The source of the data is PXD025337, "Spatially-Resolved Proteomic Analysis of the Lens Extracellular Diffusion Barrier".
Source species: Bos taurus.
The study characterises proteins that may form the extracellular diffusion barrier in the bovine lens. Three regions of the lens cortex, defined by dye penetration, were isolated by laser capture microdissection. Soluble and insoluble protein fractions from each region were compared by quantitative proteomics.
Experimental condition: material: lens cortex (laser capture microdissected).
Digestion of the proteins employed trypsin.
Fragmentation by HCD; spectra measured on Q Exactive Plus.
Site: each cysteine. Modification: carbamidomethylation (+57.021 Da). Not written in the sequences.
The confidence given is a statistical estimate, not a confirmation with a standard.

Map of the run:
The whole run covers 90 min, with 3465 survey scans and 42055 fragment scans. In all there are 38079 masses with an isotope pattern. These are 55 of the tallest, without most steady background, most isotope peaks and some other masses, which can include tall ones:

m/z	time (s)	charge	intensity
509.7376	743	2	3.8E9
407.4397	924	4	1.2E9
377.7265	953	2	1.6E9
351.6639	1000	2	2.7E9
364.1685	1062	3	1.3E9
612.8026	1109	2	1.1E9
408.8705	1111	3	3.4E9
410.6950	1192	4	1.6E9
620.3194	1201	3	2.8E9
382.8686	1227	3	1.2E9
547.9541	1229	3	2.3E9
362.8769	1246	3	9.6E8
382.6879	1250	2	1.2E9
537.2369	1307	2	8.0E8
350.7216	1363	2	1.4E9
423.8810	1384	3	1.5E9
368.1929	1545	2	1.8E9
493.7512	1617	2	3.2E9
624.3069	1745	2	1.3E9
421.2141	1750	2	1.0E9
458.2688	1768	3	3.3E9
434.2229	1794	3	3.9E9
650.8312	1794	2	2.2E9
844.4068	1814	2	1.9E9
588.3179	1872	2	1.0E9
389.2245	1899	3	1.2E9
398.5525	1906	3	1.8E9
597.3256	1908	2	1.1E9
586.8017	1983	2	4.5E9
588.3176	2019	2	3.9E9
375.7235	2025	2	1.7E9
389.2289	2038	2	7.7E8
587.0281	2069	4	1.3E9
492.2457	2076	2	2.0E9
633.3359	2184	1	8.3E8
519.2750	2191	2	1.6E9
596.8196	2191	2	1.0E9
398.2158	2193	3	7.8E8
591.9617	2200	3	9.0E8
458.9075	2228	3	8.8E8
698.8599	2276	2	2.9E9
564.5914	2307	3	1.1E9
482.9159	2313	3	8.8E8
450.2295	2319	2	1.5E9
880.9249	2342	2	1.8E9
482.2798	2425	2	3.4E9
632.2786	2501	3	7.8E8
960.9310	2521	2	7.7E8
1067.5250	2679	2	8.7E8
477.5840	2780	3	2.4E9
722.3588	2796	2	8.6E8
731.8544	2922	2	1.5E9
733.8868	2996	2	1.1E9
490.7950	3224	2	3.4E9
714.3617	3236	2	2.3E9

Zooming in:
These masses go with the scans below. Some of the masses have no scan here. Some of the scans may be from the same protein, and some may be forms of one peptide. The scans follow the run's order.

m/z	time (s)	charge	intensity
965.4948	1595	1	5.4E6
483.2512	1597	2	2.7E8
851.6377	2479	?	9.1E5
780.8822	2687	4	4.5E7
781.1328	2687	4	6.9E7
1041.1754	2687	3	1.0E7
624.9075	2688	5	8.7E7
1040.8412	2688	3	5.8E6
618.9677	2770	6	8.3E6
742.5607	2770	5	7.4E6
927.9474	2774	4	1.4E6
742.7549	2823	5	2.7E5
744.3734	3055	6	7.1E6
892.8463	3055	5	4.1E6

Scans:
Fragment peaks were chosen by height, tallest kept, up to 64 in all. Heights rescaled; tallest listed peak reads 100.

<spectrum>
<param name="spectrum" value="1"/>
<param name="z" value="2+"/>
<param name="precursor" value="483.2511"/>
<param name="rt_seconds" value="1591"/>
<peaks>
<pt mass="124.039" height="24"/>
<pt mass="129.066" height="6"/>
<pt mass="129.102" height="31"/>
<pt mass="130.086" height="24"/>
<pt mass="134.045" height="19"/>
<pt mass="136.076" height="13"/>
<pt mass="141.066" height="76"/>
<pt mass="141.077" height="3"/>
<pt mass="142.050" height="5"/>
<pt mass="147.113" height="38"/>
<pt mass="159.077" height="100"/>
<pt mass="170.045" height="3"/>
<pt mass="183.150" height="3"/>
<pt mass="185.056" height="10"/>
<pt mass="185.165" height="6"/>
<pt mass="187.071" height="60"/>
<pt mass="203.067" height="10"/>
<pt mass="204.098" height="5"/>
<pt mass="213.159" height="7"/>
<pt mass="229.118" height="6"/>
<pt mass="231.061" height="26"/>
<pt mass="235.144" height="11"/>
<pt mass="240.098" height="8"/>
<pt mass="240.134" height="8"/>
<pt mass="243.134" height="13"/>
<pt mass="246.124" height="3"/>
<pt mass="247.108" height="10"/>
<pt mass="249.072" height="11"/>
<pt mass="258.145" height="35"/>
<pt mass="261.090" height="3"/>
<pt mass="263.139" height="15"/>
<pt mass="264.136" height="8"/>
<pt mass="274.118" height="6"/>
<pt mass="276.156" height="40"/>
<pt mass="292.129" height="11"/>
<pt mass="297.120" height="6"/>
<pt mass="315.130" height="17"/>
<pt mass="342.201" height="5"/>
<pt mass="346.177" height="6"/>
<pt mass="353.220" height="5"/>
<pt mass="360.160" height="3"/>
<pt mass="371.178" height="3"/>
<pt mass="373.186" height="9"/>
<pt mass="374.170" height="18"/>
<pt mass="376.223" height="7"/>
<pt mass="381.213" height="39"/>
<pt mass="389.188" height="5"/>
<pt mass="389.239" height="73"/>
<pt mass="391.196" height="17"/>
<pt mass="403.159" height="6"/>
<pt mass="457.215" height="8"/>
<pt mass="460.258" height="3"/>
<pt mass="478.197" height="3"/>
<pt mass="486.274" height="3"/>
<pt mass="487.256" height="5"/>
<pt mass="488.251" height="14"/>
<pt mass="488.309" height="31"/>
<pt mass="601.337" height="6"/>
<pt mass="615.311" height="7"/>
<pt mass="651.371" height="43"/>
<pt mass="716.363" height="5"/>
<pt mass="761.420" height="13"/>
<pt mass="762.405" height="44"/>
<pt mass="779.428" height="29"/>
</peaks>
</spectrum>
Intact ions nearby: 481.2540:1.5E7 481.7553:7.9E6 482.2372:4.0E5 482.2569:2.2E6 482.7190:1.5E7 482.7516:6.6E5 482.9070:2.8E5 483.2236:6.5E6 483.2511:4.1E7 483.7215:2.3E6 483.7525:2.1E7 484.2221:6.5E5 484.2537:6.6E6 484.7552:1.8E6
Candidate: GEQYVLEK
Confidence: near certain, 99%
Protein: Beta-crystallin B3 (CRYBB3, P19141)
Peak assignments: y1 +K 147.113, y2 +E 276.156, y3 +L 389.239, y4 +V 488.309, y5 +Y 651.371, y6 +Q 779.428, b2 +GE 187.071, b3 +Q 315.130, b4 +Y 478.197, y1-H2O 129.102, y1-NH3 130.086, y2-H2O 258.145, y6-H2O 761.420, y6-NH3 762.405, y6-H2O 2+ 381.213, b3-H2O 297.120, a2 159.077, int(VL-CO) 185.165, int(VL) 213.159, int(YV-CO) 235.144, int(LE) 243.134, int(YV) 263.139, int(QY-CO) 264.136, int(QY) 292.129, int(VLE) 342.201, int(YVL) 376.223, int(QYV) 391.196, immonium Y 136.076

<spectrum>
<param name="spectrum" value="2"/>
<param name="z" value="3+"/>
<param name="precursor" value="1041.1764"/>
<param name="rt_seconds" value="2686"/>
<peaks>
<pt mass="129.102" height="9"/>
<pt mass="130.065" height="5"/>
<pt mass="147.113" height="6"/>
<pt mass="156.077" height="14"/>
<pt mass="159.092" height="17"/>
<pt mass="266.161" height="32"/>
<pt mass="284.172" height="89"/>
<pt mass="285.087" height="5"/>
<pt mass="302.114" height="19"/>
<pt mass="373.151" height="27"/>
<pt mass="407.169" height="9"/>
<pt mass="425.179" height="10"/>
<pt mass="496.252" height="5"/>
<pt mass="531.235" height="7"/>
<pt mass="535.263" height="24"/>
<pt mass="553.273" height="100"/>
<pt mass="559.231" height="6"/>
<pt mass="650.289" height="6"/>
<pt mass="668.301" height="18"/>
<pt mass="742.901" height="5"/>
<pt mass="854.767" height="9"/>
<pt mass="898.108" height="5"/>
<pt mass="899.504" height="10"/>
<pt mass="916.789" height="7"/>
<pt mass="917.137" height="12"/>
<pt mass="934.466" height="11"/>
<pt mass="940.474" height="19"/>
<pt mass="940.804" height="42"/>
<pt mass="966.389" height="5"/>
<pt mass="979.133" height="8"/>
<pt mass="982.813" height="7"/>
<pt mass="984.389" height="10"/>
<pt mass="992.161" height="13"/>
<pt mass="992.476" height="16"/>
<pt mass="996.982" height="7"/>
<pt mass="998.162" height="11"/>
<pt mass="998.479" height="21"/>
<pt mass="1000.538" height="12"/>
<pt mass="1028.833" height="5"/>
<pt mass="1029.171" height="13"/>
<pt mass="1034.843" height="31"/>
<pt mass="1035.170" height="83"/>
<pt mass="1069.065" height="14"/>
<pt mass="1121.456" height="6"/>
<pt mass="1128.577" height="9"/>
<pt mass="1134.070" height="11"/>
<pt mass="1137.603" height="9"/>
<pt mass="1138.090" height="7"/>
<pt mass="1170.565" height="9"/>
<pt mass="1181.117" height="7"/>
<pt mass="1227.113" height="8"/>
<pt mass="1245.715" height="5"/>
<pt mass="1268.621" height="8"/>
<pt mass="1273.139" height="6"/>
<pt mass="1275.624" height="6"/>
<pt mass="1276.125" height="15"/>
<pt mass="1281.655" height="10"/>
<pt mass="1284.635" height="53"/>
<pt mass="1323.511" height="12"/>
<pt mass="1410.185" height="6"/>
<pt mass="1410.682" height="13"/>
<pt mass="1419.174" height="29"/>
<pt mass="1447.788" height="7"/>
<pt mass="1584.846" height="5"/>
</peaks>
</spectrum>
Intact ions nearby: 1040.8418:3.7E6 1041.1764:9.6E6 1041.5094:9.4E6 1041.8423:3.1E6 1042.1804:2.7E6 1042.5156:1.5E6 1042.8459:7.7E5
Candidate: WDAWSNSHHSDSLLSLRPLHIDGPDHK as its M+1 isotope
Confidence: near certain, 99%
Protein: Beta-crystallin B3 (CRYBB3, P19141)
Peak assignments: y1 +K 147.113, y2 +H 284.172, y4 +PD 496.252, y5 +G 553.273, y6 +D 668.301, y10 1128.577, y13 2+ +SLR 742.901, y16 2+ +SLL 899.504, y18 2+ +SD 1000.538, y19 2+ +H 1069.065, y20 2+ +H 1137.603, y21 2+ +S 1181.117, y23 2+ +SN 1281.655, y24 3+ +W 916.789, y25 2+ +A 1410.185, y25 3+ 940.474, b2 +WD 302.114, b3 +A 373.151, b4 +W 559.231, b8 984.389, b9 +H 1121.456, b11 +SD 1323.511, b17 2+ 996.982, b20 2+ +PLH 1170.565, b21 2+ +I 1227.113, b22 2+ +D 1284.635, b25 2+ +GPD 1419.174, y1-H2O 129.102, y2-H2O 266.161, y5-H2O 535.263, y6-H2O 650.289, y23-NH3 2+ 1273.139, b8-H2O 966.389, b22-H2O 2+ 1275.624, b22-NH3 2+ 1276.125, b25-NH3 2+ 1410.682, a4 531.235, precursor-H2O 3+ 1034.843, precursor-NH3 3+ 1035.170, int(GPDH) 407.169, immonium W 159.092, y25 3+ isotope 940.804

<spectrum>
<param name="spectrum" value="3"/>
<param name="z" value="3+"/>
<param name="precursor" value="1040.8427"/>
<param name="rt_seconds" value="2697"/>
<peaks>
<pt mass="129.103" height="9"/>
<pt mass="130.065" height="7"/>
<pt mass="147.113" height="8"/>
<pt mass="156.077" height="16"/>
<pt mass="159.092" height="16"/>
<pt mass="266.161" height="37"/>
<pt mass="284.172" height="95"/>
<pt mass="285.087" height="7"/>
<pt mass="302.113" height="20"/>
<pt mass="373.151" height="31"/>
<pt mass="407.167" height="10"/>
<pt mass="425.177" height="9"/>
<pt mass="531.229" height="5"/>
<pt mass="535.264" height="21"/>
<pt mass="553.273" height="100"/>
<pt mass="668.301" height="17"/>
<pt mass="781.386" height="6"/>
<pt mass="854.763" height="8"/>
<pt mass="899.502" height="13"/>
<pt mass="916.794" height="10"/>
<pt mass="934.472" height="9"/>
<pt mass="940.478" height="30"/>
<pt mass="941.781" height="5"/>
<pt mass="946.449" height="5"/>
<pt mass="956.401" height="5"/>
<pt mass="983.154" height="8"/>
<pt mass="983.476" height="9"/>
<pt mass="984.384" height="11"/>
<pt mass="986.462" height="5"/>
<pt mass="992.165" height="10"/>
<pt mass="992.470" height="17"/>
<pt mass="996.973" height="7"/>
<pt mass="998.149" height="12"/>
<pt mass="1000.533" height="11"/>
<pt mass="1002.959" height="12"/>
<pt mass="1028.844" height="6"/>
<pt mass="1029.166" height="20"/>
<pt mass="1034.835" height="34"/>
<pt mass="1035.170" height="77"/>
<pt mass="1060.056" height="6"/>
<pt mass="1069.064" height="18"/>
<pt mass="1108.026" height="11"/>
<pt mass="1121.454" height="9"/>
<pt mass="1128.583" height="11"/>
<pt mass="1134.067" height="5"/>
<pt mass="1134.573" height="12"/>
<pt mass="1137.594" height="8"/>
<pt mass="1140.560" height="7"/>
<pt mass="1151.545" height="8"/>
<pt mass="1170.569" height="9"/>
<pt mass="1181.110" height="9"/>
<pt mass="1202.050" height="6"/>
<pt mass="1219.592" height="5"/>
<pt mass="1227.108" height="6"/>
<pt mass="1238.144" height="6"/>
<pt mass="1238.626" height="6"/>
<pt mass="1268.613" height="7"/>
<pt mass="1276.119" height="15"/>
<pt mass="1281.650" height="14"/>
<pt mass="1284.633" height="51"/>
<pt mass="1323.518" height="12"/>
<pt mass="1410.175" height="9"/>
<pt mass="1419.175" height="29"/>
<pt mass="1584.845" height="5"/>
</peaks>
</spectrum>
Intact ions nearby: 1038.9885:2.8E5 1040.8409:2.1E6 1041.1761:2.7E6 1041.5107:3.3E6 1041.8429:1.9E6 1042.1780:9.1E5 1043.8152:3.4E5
Candidate: WDAWSNSHHSDSLLSLRPLHIDGPDHK
Confidence: near certain, 99%
Protein: Beta-crystallin B3 (CRYBB3, P19141)
Peak assignments: y1 +K 147.113, y2 +H 284.172, y5 +GPD 553.273, y6 +D 668.301, y7 +I 781.386, y10 +PLH 1128.583, y16 2+ 899.502, y18 2+ +SD 1000.533, y19 2+ +H 1069.064, y20 2+ +H 1137.594, y21 2+ +S 1181.110, y23 2+ +SN 1281.650, y24 3+ +W 916.794, y25 3+ +A 940.478, b2 +WD 302.113, b3 +A 373.151, b9 1121.454, b11 +SD 1323.518, b17 2+ 996.973, b20 2+ +PLH 1170.569, b21 2+ +I 1227.108, b22 2+ +D 1284.633, b25 2+ +GPD 1419.175, y1-H2O 129.103, y2-H2O 266.161, y5-H2O 535.264, y19-H2O 2+ 1060.056, b22-NH3 2+ 1276.119, precursor-H2O 3+ 1034.835, precursor-NH3 3+ 1035.170, int(GPDH) 407.167, immonium W 159.092

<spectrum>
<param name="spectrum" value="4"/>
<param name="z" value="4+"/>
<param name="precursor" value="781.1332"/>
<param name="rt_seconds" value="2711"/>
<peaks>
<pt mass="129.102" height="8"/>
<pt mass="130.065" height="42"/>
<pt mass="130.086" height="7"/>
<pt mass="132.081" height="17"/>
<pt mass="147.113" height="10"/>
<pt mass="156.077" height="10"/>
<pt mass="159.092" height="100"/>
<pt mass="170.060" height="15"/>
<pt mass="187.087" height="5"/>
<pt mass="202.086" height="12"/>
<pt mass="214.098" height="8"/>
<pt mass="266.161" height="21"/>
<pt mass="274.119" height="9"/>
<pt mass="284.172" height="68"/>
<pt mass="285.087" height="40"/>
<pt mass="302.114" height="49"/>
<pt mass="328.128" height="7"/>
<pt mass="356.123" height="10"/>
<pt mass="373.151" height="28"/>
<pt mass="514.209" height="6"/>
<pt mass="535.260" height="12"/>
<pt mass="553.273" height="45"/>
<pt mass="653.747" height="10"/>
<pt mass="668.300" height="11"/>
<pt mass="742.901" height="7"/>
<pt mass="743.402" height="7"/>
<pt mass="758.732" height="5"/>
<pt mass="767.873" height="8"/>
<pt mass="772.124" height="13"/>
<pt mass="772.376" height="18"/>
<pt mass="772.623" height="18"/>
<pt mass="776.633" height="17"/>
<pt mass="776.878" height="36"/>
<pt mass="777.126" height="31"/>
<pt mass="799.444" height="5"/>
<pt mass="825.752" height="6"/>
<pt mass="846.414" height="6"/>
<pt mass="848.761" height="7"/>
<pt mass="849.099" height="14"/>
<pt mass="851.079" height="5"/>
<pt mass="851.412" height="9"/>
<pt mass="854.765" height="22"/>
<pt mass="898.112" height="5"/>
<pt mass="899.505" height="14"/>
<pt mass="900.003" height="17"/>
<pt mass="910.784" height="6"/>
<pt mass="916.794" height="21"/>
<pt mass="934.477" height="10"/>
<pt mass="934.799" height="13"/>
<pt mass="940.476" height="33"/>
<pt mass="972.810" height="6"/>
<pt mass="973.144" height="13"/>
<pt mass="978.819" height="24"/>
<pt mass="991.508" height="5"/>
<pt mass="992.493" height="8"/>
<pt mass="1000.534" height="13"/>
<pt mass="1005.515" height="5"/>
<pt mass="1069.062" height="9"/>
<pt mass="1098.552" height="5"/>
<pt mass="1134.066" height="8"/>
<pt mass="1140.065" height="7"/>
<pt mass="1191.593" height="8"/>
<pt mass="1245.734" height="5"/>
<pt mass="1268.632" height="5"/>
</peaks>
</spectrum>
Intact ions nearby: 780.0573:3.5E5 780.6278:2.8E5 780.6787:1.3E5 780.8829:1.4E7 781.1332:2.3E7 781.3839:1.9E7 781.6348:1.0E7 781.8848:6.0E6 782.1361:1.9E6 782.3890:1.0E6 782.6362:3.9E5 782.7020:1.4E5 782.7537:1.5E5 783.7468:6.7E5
Candidate: WDAWSNSHHSDSLLSLRPLHIDGPDHK as its M+1 isotope
Confidence: near certain, 98%
Protein: Beta-crystallin B3 (CRYBB3, P19141)
Peak assignments: y1 +K 147.113, y2 +H 284.172, y5 +GPD 553.273, y6 +D 668.300, y13 2+ 742.901, y14 2+ +L 799.444, y16 2+ +SL 899.505, y18 2+ +SD 1000.534, y19 2+ +H 1069.062, y20 3+ +H 758.732, y22 3+ +NS 825.752, y23 3+ +S 854.765, y24 3+ +W 916.794, y25 3+ +A 940.476, y26 3+ +D 978.819, b2 +WD 302.114, b3 +A 373.151, y1-H2O 129.102, y1-NH3 130.086, y2-H2O 266.161, y5-H2O 535.260, b11-NH3 2+ 653.747, a2 274.119, immonium W 159.092, y13 2+ isotope 743.402, y16 2+ isotope 900.003

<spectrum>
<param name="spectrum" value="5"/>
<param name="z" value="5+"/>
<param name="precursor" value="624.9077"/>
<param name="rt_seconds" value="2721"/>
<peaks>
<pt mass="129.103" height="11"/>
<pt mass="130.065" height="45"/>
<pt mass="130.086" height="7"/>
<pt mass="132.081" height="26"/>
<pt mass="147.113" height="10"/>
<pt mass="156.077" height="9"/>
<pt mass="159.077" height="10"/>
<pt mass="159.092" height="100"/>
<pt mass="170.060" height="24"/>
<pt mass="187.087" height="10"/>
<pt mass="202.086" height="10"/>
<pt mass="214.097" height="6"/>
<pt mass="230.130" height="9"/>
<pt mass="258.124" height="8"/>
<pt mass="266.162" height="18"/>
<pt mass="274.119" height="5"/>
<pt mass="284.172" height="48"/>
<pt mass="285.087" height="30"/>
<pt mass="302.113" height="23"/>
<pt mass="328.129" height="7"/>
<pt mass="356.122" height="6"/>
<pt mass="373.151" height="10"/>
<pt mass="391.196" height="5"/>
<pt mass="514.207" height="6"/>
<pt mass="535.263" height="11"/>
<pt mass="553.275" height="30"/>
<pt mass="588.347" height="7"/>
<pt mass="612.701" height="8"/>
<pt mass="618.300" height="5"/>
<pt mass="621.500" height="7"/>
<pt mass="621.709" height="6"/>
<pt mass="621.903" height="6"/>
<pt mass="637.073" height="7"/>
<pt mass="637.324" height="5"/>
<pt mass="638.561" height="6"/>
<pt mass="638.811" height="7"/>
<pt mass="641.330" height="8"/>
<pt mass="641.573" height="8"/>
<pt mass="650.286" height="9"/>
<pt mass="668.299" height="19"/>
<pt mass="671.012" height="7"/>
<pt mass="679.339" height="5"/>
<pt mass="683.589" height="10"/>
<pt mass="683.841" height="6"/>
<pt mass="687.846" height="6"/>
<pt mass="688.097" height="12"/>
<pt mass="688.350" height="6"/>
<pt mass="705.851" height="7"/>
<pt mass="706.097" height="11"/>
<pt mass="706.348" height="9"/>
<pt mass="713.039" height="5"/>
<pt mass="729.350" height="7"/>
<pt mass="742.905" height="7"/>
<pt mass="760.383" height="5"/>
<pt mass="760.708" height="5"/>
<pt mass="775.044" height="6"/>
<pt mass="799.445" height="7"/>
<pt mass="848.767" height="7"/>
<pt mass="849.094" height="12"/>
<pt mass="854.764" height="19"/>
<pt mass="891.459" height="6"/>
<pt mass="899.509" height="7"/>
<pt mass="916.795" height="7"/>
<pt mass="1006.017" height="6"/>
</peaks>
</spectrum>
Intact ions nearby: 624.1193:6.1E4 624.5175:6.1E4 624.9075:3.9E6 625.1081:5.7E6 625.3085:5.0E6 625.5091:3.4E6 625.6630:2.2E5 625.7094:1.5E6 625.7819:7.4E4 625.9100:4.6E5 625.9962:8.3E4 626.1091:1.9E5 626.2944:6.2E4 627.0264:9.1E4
The same neutral mass as scan 3, in a different charge state and at about the same time. Shared peaks include scan 3's b2, b3, y1, y2, y5, y6, y16 2+ and y24 3+.
Candidate: WDAWSNSHHSDSLLSLRPLHIDGPDHK
Confidence: very likely, 90%
Protein: Beta-crystallin B3 (CRYBB3, P19141)
Peak assignments: y1 +K 147.113, y2 +H 284.172, y5 +GPD 553.275, y6 +D 668.299, y7 2+ +I 391.196, y13 2+ 742.905, y14 2+ +L 799.445, y16 2+ +SL 899.509, y19 3+ +HSD 713.039, y23 3+ 854.764, y24 3+ +W 916.795, b2 +WD 302.113, b3 +A 373.151, y1-H2O 129.103, y1-NH3 130.086, y2-H2O 266.162, y5-H2O 535.263, y6-H2O 650.286, a2 274.119, precursor-NH3 5+ 621.500, int(AW-CO) 230.130, int(AW) 258.124, immonium W 159.092

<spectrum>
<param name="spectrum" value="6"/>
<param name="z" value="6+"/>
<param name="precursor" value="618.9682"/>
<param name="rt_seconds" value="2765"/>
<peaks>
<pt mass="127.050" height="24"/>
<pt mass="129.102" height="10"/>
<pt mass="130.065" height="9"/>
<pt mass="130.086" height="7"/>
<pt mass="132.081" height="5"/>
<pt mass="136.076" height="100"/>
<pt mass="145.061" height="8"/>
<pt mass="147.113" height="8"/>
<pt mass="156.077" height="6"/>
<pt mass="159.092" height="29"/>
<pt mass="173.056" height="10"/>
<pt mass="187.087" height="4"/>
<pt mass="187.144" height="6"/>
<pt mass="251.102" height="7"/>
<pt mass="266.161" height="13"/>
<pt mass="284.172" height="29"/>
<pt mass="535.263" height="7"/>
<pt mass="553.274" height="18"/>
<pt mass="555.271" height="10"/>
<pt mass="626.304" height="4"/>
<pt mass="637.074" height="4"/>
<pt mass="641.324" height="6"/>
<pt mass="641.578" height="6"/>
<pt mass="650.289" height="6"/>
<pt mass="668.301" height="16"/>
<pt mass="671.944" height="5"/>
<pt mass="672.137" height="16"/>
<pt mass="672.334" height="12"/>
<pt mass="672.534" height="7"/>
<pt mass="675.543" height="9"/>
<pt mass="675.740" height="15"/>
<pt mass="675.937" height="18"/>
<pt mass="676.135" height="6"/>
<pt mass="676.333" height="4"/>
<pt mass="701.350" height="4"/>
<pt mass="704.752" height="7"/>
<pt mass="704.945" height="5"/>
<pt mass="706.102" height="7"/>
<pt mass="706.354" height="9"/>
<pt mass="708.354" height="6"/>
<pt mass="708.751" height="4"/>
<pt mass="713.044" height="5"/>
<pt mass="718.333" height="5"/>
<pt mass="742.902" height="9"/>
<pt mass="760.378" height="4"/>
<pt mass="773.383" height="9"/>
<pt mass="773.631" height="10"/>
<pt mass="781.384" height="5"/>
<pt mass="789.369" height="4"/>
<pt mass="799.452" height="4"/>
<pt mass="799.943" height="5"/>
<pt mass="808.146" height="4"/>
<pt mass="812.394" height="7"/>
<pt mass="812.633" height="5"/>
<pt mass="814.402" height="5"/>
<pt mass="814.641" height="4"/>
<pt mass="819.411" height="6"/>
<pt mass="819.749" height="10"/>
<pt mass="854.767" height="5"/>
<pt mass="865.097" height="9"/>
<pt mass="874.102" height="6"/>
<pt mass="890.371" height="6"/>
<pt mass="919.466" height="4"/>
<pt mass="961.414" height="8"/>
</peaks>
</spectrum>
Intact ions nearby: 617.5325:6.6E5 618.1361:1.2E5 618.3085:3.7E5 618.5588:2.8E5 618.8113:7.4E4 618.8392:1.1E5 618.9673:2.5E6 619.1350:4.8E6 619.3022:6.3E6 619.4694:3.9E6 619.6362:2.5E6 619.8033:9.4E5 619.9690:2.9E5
Relative to scan 3, the neutral mass is about 588.26 Da heavier. Shared peaks include that scan's y1, y2, y5, y6 and y7. Shifted by that mass: scan 3's b3 to 961.414 (b8 here).
Candidate: GDYPRWDAWSNSHHSDSLLSLRPLHIDGPDHK
Confidence: very likely, 90%
Protein: Beta-crystallin B3 (CRYBB3, P19141)
Peak assignments: y1 +K 147.113, y2 +H 284.172, y5 +GPD 553.274, y6 +D 668.301, y7 +I 781.384, y13 2+ 742.902, y14 2+ +L 799.452, y19 3+ 713.044, y23 3+ 854.767, b2 +GD 173.056, b8 961.414, y1-H2O 129.102, y1-NH3 130.086, y2-H2O 266.161, y5-H2O 535.263, y6-H2O 650.289, a2 145.061, int(PRWD) 555.271, int(PRWDA) 626.304, immonium Y 136.076, immonium W 159.092

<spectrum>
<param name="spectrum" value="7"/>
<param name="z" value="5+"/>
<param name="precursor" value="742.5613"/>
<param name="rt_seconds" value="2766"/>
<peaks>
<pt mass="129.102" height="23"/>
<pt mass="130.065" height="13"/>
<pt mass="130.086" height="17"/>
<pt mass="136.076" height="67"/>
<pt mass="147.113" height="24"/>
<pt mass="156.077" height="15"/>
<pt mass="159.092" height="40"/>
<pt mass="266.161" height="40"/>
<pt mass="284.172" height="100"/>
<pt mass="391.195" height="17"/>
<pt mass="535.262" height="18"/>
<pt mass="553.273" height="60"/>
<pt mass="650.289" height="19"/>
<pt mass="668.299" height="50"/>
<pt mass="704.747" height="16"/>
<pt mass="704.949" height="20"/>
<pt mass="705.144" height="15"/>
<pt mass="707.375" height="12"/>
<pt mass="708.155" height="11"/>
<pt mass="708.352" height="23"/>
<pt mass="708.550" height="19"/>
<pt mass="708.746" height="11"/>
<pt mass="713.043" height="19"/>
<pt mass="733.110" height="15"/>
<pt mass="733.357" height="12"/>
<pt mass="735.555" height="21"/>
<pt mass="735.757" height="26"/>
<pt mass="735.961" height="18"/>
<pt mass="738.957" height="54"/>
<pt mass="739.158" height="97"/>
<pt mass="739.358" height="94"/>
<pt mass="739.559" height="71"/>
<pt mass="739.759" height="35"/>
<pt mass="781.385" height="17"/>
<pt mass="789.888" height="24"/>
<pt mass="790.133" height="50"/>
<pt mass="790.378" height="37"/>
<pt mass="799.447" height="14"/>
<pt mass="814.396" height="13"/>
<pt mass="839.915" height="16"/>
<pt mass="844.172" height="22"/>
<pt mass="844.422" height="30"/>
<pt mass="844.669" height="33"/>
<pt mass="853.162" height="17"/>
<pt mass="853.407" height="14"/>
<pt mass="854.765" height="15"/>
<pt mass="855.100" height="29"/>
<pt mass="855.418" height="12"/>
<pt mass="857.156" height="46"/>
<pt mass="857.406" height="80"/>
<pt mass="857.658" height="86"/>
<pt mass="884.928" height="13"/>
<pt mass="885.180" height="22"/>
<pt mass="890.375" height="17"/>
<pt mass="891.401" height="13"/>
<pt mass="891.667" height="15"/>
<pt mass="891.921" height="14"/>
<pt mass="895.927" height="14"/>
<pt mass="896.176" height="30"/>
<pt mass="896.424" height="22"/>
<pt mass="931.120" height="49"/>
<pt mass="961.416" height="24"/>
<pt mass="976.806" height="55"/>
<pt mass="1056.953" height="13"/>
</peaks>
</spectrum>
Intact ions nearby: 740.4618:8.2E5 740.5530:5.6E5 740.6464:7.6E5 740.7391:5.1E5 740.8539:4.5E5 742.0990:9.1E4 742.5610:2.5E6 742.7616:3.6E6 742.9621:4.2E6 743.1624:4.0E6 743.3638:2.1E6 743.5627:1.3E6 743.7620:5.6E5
Same neutral mass as scan 6, at another charge and at about the same time. Recurring here: scan 6's y1, y2, y5, y6, y7, y14 2+, y19 3+ and y23 3+.
Candidate: GDYPRWDAWSNSHHSDSLLSLRPLHIDGPDHK
Confidence: very likely, 90%
Protein: Beta-crystallin B3 (CRYBB3, P19141)
Peak assignments: y1 +K 147.113, y2 +H 284.172, y5 +GPD 553.273, y6 +D 668.299, y7 +I 781.385, y7 2+ 391.195, y14 2+ 799.447, y19 3+ 713.043, y23 3+ 854.765, y30 5+ 708.155, b7 890.375, b8 +A 961.416, b24 3+ 931.120, b25 3+ +H 976.806, y1-H2O 129.102, y1-NH3 130.086, y2-H2O 266.161, y5-H2O 535.262, y6-H2O 650.289, precursor-H2O 5+ 738.957, precursor-NH3 5+ 739.158, immonium Y 136.076, immonium W 159.092, y30 5+ isotope 708.352, y30 5+ 2nd isotope 708.550, y30 5+ 3rd isotope 708.746, precursor-NH3 5+ isotope 739.358, precursor-NH3 5+ 2nd isotope 739.559, precursor-NH3 5+ 3rd isotope 739.759, y23 3+ isotope 855.100

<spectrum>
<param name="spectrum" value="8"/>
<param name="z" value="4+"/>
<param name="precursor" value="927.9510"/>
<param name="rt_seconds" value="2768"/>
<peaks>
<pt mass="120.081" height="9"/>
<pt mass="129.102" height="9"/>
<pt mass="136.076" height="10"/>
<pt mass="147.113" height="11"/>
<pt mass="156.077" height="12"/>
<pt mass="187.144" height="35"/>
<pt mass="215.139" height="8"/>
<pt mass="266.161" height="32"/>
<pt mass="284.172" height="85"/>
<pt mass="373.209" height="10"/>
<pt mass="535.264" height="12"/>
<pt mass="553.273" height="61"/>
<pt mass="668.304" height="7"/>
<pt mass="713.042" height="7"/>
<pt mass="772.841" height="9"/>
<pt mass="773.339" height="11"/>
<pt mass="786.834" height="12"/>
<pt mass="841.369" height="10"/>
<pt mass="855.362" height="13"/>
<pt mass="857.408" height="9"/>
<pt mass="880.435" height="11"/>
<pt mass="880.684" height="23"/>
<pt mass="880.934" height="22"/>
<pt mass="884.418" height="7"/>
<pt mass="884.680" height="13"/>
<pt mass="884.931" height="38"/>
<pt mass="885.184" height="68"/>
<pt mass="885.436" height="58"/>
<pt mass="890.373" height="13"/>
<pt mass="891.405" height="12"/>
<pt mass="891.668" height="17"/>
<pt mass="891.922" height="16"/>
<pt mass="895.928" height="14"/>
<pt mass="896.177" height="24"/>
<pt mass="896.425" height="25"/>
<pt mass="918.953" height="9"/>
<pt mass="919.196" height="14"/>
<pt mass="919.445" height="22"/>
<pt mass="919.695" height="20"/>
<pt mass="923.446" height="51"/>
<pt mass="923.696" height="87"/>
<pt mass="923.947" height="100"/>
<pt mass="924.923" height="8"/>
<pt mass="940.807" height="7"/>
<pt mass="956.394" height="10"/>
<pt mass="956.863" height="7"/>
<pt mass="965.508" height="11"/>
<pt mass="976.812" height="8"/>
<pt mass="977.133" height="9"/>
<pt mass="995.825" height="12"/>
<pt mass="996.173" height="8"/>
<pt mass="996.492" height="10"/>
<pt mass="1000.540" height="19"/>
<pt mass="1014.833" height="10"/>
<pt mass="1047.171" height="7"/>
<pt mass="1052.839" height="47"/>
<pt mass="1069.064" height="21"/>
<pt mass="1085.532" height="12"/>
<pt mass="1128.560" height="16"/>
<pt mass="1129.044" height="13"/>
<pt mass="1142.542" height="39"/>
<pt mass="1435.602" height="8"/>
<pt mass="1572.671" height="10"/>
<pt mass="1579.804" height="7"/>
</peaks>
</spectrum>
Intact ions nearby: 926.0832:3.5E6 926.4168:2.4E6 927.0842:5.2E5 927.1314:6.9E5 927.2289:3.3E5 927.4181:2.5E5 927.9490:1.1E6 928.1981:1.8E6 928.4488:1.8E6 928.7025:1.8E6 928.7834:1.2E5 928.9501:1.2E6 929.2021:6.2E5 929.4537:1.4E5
The same neutral mass as scan 7, at another charge and at about the same time. The peaks in common include that scan's b7, b25 3+, y1, y2, y5, y6 and y19 3+.
Candidate: GDYPRWDAWSNSHHSDSLLSLRPLHIDGPDHK
Confidence: very likely, 90%
Protein: Beta-crystallin B3 (CRYBB3, P19141)
Peak assignments: y1 +K 147.113, y2 +H 284.172, y5 +GPD 553.273, y6 +D 668.304, y18 2+ 1000.540, y19 2+ +H 1069.064, y19 3+ 713.042, y30 4+ 884.931, b7 890.373, b12 1435.602, b13 +H 1572.671, b13 2+ 786.834, b14 2+ +H 855.362, b16 2+ +SD 956.394, b25 3+ 976.812, b27 3+ +ID 1052.839, b30 3+ +GPD 1142.542, y1-H2O 129.102, y2-H2O 266.161, y5-H2O 535.264, precursor-H2O 4+ 923.446, precursor-NH3 4+ 923.696, immonium Y 136.076, y30 4+ isotope 885.184, y30 4+ 2nd isotope 885.436, precursor-NH3 4+ isotope 923.947

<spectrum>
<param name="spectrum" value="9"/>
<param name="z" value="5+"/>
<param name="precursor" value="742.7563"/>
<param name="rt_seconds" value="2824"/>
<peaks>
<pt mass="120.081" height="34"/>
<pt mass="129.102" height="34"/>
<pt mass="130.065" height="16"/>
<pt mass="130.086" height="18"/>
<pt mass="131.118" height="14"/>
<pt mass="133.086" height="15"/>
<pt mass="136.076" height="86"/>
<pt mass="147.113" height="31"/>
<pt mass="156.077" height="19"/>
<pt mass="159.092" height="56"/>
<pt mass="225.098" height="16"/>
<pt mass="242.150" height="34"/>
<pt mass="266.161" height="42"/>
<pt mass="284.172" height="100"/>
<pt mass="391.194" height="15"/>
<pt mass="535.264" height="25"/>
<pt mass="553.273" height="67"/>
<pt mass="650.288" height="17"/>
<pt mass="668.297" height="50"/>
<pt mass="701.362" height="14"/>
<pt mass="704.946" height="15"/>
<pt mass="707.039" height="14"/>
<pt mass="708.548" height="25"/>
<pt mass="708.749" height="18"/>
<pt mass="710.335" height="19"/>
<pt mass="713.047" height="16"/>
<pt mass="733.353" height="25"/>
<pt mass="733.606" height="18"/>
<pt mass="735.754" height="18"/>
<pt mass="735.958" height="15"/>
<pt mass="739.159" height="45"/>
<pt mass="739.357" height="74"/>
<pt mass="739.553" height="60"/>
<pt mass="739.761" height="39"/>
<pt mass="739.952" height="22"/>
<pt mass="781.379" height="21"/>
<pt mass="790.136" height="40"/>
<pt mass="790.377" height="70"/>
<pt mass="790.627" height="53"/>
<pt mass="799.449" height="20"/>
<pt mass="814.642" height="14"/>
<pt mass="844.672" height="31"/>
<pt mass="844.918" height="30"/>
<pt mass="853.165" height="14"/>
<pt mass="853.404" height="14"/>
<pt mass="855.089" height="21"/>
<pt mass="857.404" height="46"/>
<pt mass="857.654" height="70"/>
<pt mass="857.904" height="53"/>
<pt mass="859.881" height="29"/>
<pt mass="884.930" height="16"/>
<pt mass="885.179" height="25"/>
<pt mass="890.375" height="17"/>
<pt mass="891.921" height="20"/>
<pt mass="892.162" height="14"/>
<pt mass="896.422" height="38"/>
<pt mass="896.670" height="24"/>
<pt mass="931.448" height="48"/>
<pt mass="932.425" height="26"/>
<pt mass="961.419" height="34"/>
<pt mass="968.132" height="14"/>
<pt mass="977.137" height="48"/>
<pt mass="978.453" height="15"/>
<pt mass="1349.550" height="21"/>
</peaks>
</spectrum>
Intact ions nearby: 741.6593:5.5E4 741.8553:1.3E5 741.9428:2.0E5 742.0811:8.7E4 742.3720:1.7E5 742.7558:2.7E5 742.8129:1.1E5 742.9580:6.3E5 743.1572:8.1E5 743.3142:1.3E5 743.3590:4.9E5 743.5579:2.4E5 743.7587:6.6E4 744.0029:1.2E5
Compared with scan 8, this peptide measures about 0.97 Da heavier. Recurring here: scan 8's b7, y1, y2, y5, y6 and y19 3+. Moved by the same mass, divided by the ion's charge: scan 8's b25 3+ to 977.137.
Candidate: GDYPRWDAWSN(+0.98)SHHSDSLLSLRPLHIDGPDHK
Confidence: likely, 80%
Protein: Beta-crystallin B3 (CRYBB3, P19141), if the peptide is right
Peak assignments: y1 +K 147.113, y2 +H 284.172, y5 +GPD 553.273, y6 +D 668.297, y7 +I 781.379, y7 2+ 391.194, y14 2+ 799.449, y19 3+ 713.047, y23 3+ 855.089, b7 890.375, b8 +A 961.419, b11 +WSN(+0.98) 1349.550, b24 3+ 931.448, b25 3+ +H 977.137, y1-H2O 129.102, y1-NH3 130.086, y2-H2O 266.161, y5-H2O 535.264, y6-H2O 650.288, precursor-H2O 5+ 739.159, precursor-NH3 5+ 739.357, int(SH) 225.098, immonium Y 136.076, immonium W 159.092, precursor-NH3 5+ isotope 739.553

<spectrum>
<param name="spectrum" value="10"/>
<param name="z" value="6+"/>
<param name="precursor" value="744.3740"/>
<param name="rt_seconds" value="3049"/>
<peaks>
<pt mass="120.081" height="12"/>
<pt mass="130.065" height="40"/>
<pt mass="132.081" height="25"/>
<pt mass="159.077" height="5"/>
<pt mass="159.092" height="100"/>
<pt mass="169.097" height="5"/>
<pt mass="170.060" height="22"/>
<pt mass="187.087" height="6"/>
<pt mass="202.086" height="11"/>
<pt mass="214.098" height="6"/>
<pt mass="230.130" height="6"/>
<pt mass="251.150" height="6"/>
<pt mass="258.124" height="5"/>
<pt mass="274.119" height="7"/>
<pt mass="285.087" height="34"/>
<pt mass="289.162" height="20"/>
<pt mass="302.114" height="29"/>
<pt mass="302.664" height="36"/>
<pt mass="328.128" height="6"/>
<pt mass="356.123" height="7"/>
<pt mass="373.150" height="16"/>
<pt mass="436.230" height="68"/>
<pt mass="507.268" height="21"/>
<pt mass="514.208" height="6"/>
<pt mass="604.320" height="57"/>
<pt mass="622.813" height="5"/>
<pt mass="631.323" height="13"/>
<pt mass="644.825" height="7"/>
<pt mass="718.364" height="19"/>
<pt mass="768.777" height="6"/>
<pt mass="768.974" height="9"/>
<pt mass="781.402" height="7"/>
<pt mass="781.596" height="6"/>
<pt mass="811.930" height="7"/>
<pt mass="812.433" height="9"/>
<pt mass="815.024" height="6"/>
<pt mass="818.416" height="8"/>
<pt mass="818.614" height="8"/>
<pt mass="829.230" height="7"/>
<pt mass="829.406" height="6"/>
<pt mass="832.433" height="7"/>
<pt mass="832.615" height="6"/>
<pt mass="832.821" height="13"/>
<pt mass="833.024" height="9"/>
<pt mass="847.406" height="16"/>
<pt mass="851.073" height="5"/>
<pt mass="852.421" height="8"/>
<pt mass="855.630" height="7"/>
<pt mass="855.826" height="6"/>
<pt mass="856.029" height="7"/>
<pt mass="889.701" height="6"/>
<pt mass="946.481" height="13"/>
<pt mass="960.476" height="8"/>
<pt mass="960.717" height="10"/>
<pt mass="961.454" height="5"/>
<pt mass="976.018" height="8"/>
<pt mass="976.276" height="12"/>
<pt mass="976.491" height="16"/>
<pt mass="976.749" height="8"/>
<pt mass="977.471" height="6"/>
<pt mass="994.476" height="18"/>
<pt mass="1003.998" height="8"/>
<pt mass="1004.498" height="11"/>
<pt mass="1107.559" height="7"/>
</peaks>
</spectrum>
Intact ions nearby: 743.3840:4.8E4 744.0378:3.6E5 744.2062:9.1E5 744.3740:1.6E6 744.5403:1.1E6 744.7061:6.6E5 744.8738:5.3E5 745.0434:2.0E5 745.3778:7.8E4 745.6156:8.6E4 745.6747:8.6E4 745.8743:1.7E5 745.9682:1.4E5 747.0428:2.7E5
Candidate: WDAWSNSHHSDSLLSLRPLHIDGPDHKLHLFENPAFGGR as its M+2 isotope
Confidence: very likely, 85%
Protein: Beta-crystallin B3 (CRYBB3, P19141)
Peak assignments: y3 +GGR 289.162, y4 +F 436.230, y5 +A 507.268, y6 +P 604.320, y6 2+ 302.664, y7 +N 718.364, y8 +E 847.406, y9 +F 994.476, y10 +L 1107.559, y11 2+ +H 622.813, y14 2+ +HKL 811.930, y17 2+ +GPD 946.481, y17 3+ 631.323, y18 2+ +D 1003.998, b2 +WD 302.114, b3 +A 373.150, b21 3+ 818.416, a2 274.119, int(PA) 169.097, int(AW-CO) 230.130, int(LH) 251.150, int(AW) 258.124, immonium F 120.081, immonium W 159.092, y14 2+ isotope 812.433, y18 2+ isotope 1004.498

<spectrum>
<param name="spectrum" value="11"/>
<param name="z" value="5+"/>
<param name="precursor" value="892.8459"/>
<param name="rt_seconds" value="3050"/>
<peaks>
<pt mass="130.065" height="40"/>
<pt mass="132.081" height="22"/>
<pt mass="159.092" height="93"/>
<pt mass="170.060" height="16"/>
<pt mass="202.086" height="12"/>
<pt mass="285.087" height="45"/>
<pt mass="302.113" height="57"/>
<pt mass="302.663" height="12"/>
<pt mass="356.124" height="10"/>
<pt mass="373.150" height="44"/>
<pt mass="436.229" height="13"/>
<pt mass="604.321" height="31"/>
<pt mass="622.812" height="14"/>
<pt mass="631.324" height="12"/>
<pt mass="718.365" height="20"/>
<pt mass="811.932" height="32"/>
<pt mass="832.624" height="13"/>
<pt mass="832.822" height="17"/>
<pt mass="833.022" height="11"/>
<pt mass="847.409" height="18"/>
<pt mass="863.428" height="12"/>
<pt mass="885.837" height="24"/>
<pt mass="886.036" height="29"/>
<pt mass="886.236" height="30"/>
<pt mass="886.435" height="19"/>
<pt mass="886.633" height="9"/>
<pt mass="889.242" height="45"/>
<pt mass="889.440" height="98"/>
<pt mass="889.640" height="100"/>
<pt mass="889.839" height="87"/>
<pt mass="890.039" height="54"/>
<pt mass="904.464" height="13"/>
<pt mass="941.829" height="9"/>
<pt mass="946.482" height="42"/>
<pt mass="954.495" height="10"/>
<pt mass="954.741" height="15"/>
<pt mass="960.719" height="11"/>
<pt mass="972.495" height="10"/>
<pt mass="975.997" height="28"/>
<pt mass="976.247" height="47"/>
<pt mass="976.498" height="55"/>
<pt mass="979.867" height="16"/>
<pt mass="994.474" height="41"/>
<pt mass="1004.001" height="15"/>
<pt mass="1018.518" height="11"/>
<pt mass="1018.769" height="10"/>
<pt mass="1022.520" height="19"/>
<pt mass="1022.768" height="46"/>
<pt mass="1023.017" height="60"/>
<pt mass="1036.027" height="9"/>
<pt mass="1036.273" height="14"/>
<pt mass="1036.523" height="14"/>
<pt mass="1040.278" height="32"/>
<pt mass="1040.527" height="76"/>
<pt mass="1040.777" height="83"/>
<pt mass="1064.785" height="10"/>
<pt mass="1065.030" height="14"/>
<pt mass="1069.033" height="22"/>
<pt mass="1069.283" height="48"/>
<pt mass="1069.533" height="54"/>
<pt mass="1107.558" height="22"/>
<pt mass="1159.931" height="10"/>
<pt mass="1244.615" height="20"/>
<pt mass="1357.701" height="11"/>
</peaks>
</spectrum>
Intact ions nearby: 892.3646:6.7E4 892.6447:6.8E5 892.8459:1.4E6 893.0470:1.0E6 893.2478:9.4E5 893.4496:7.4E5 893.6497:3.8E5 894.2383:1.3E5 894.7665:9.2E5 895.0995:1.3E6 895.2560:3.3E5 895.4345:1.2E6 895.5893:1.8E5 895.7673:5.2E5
Candidate: WDAWSNSHHSDSLLSLRPLHIDGPDHKLHLFENPAFGGR as its M+1 isotope
Confidence: very likely, 85%
Protein: Beta-crystallin B3 (CRYBB3, P19141)
Peak assignments: y4 436.229, y6 +PA 604.321, y6 2+ 302.663, y7 +N 718.365, y8 +E 847.409, y9 +F 994.474, y10 +L 1107.558, y11 +H 1244.615, y11 2+ 622.812, y12 +L 1357.701, y14 2+ +HK 811.932, y17 2+ +GPD 946.482, y17 3+ 631.324, y18 2+ +D 1004.001, y25 3+ 941.829, b2 +WD 302.113, b3 +A 373.150, precursor-NH3 5+ 889.242, immonium W 159.092, precursor-NH3 5+ isotope 889.440, precursor-NH3 5+ 2nd isotope 889.640, precursor-NH3 5+ 3rd isotope 889.839

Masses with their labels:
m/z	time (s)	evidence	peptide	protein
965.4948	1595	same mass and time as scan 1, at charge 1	GEQYVLEK	CRYBB3
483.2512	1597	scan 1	GEQYVLEK	CRYBB3
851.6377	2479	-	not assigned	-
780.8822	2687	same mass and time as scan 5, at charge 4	WDAWSNSHHSDSLLSLRPLHIDGPDHK	CRYBB3
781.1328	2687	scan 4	WDAWSNSHHSDSLLSLRPLHIDGPDHK as its M+1 isotope	CRYBB3
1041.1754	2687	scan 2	WDAWSNSHHSDSLLSLRPLHIDGPDHK as its M+1 isotope	CRYBB3
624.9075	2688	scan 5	WDAWSNSHHSDSLLSLRPLHIDGPDHK	CRYBB3
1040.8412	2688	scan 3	WDAWSNSHHSDSLLSLRPLHIDGPDHK	CRYBB3
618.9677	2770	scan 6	GDYPRWDAWSNSHHSDSLLSLRPLHIDGPDHK	CRYBB3
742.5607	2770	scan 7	GDYPRWDAWSNSHHSDSLLSLRPLHIDGPDHK	CRYBB3
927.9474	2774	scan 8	GDYPRWDAWSNSHHSDSLLSLRPLHIDGPDHK	CRYBB3
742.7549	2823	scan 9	GDYPRWDAWSN(+0.98)SHHSDSLLSLRPLHIDGPDHK (uncertain)	CRYBB3, if the peptide is right
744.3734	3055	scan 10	WDAWSNSHHSDSLLSLRPLHIDGPDHKLHLFENPAFGGR as its M+2 isotope	CRYBB3
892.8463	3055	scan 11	WDAWSNSHHSDSLLSLRPLHIDGPDHKLHLFENPAFGGR as its M+1 isotope	CRYBB3

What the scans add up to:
- Scans 1, 2, 3, 4, 5, 6, 7, 8, 10 and 11: 4 peptides of Beta-crystallin B3 (CRYBB3, P19141). These scans cover residues 76-127 of its 211 residues. Scan 9 may belong here too.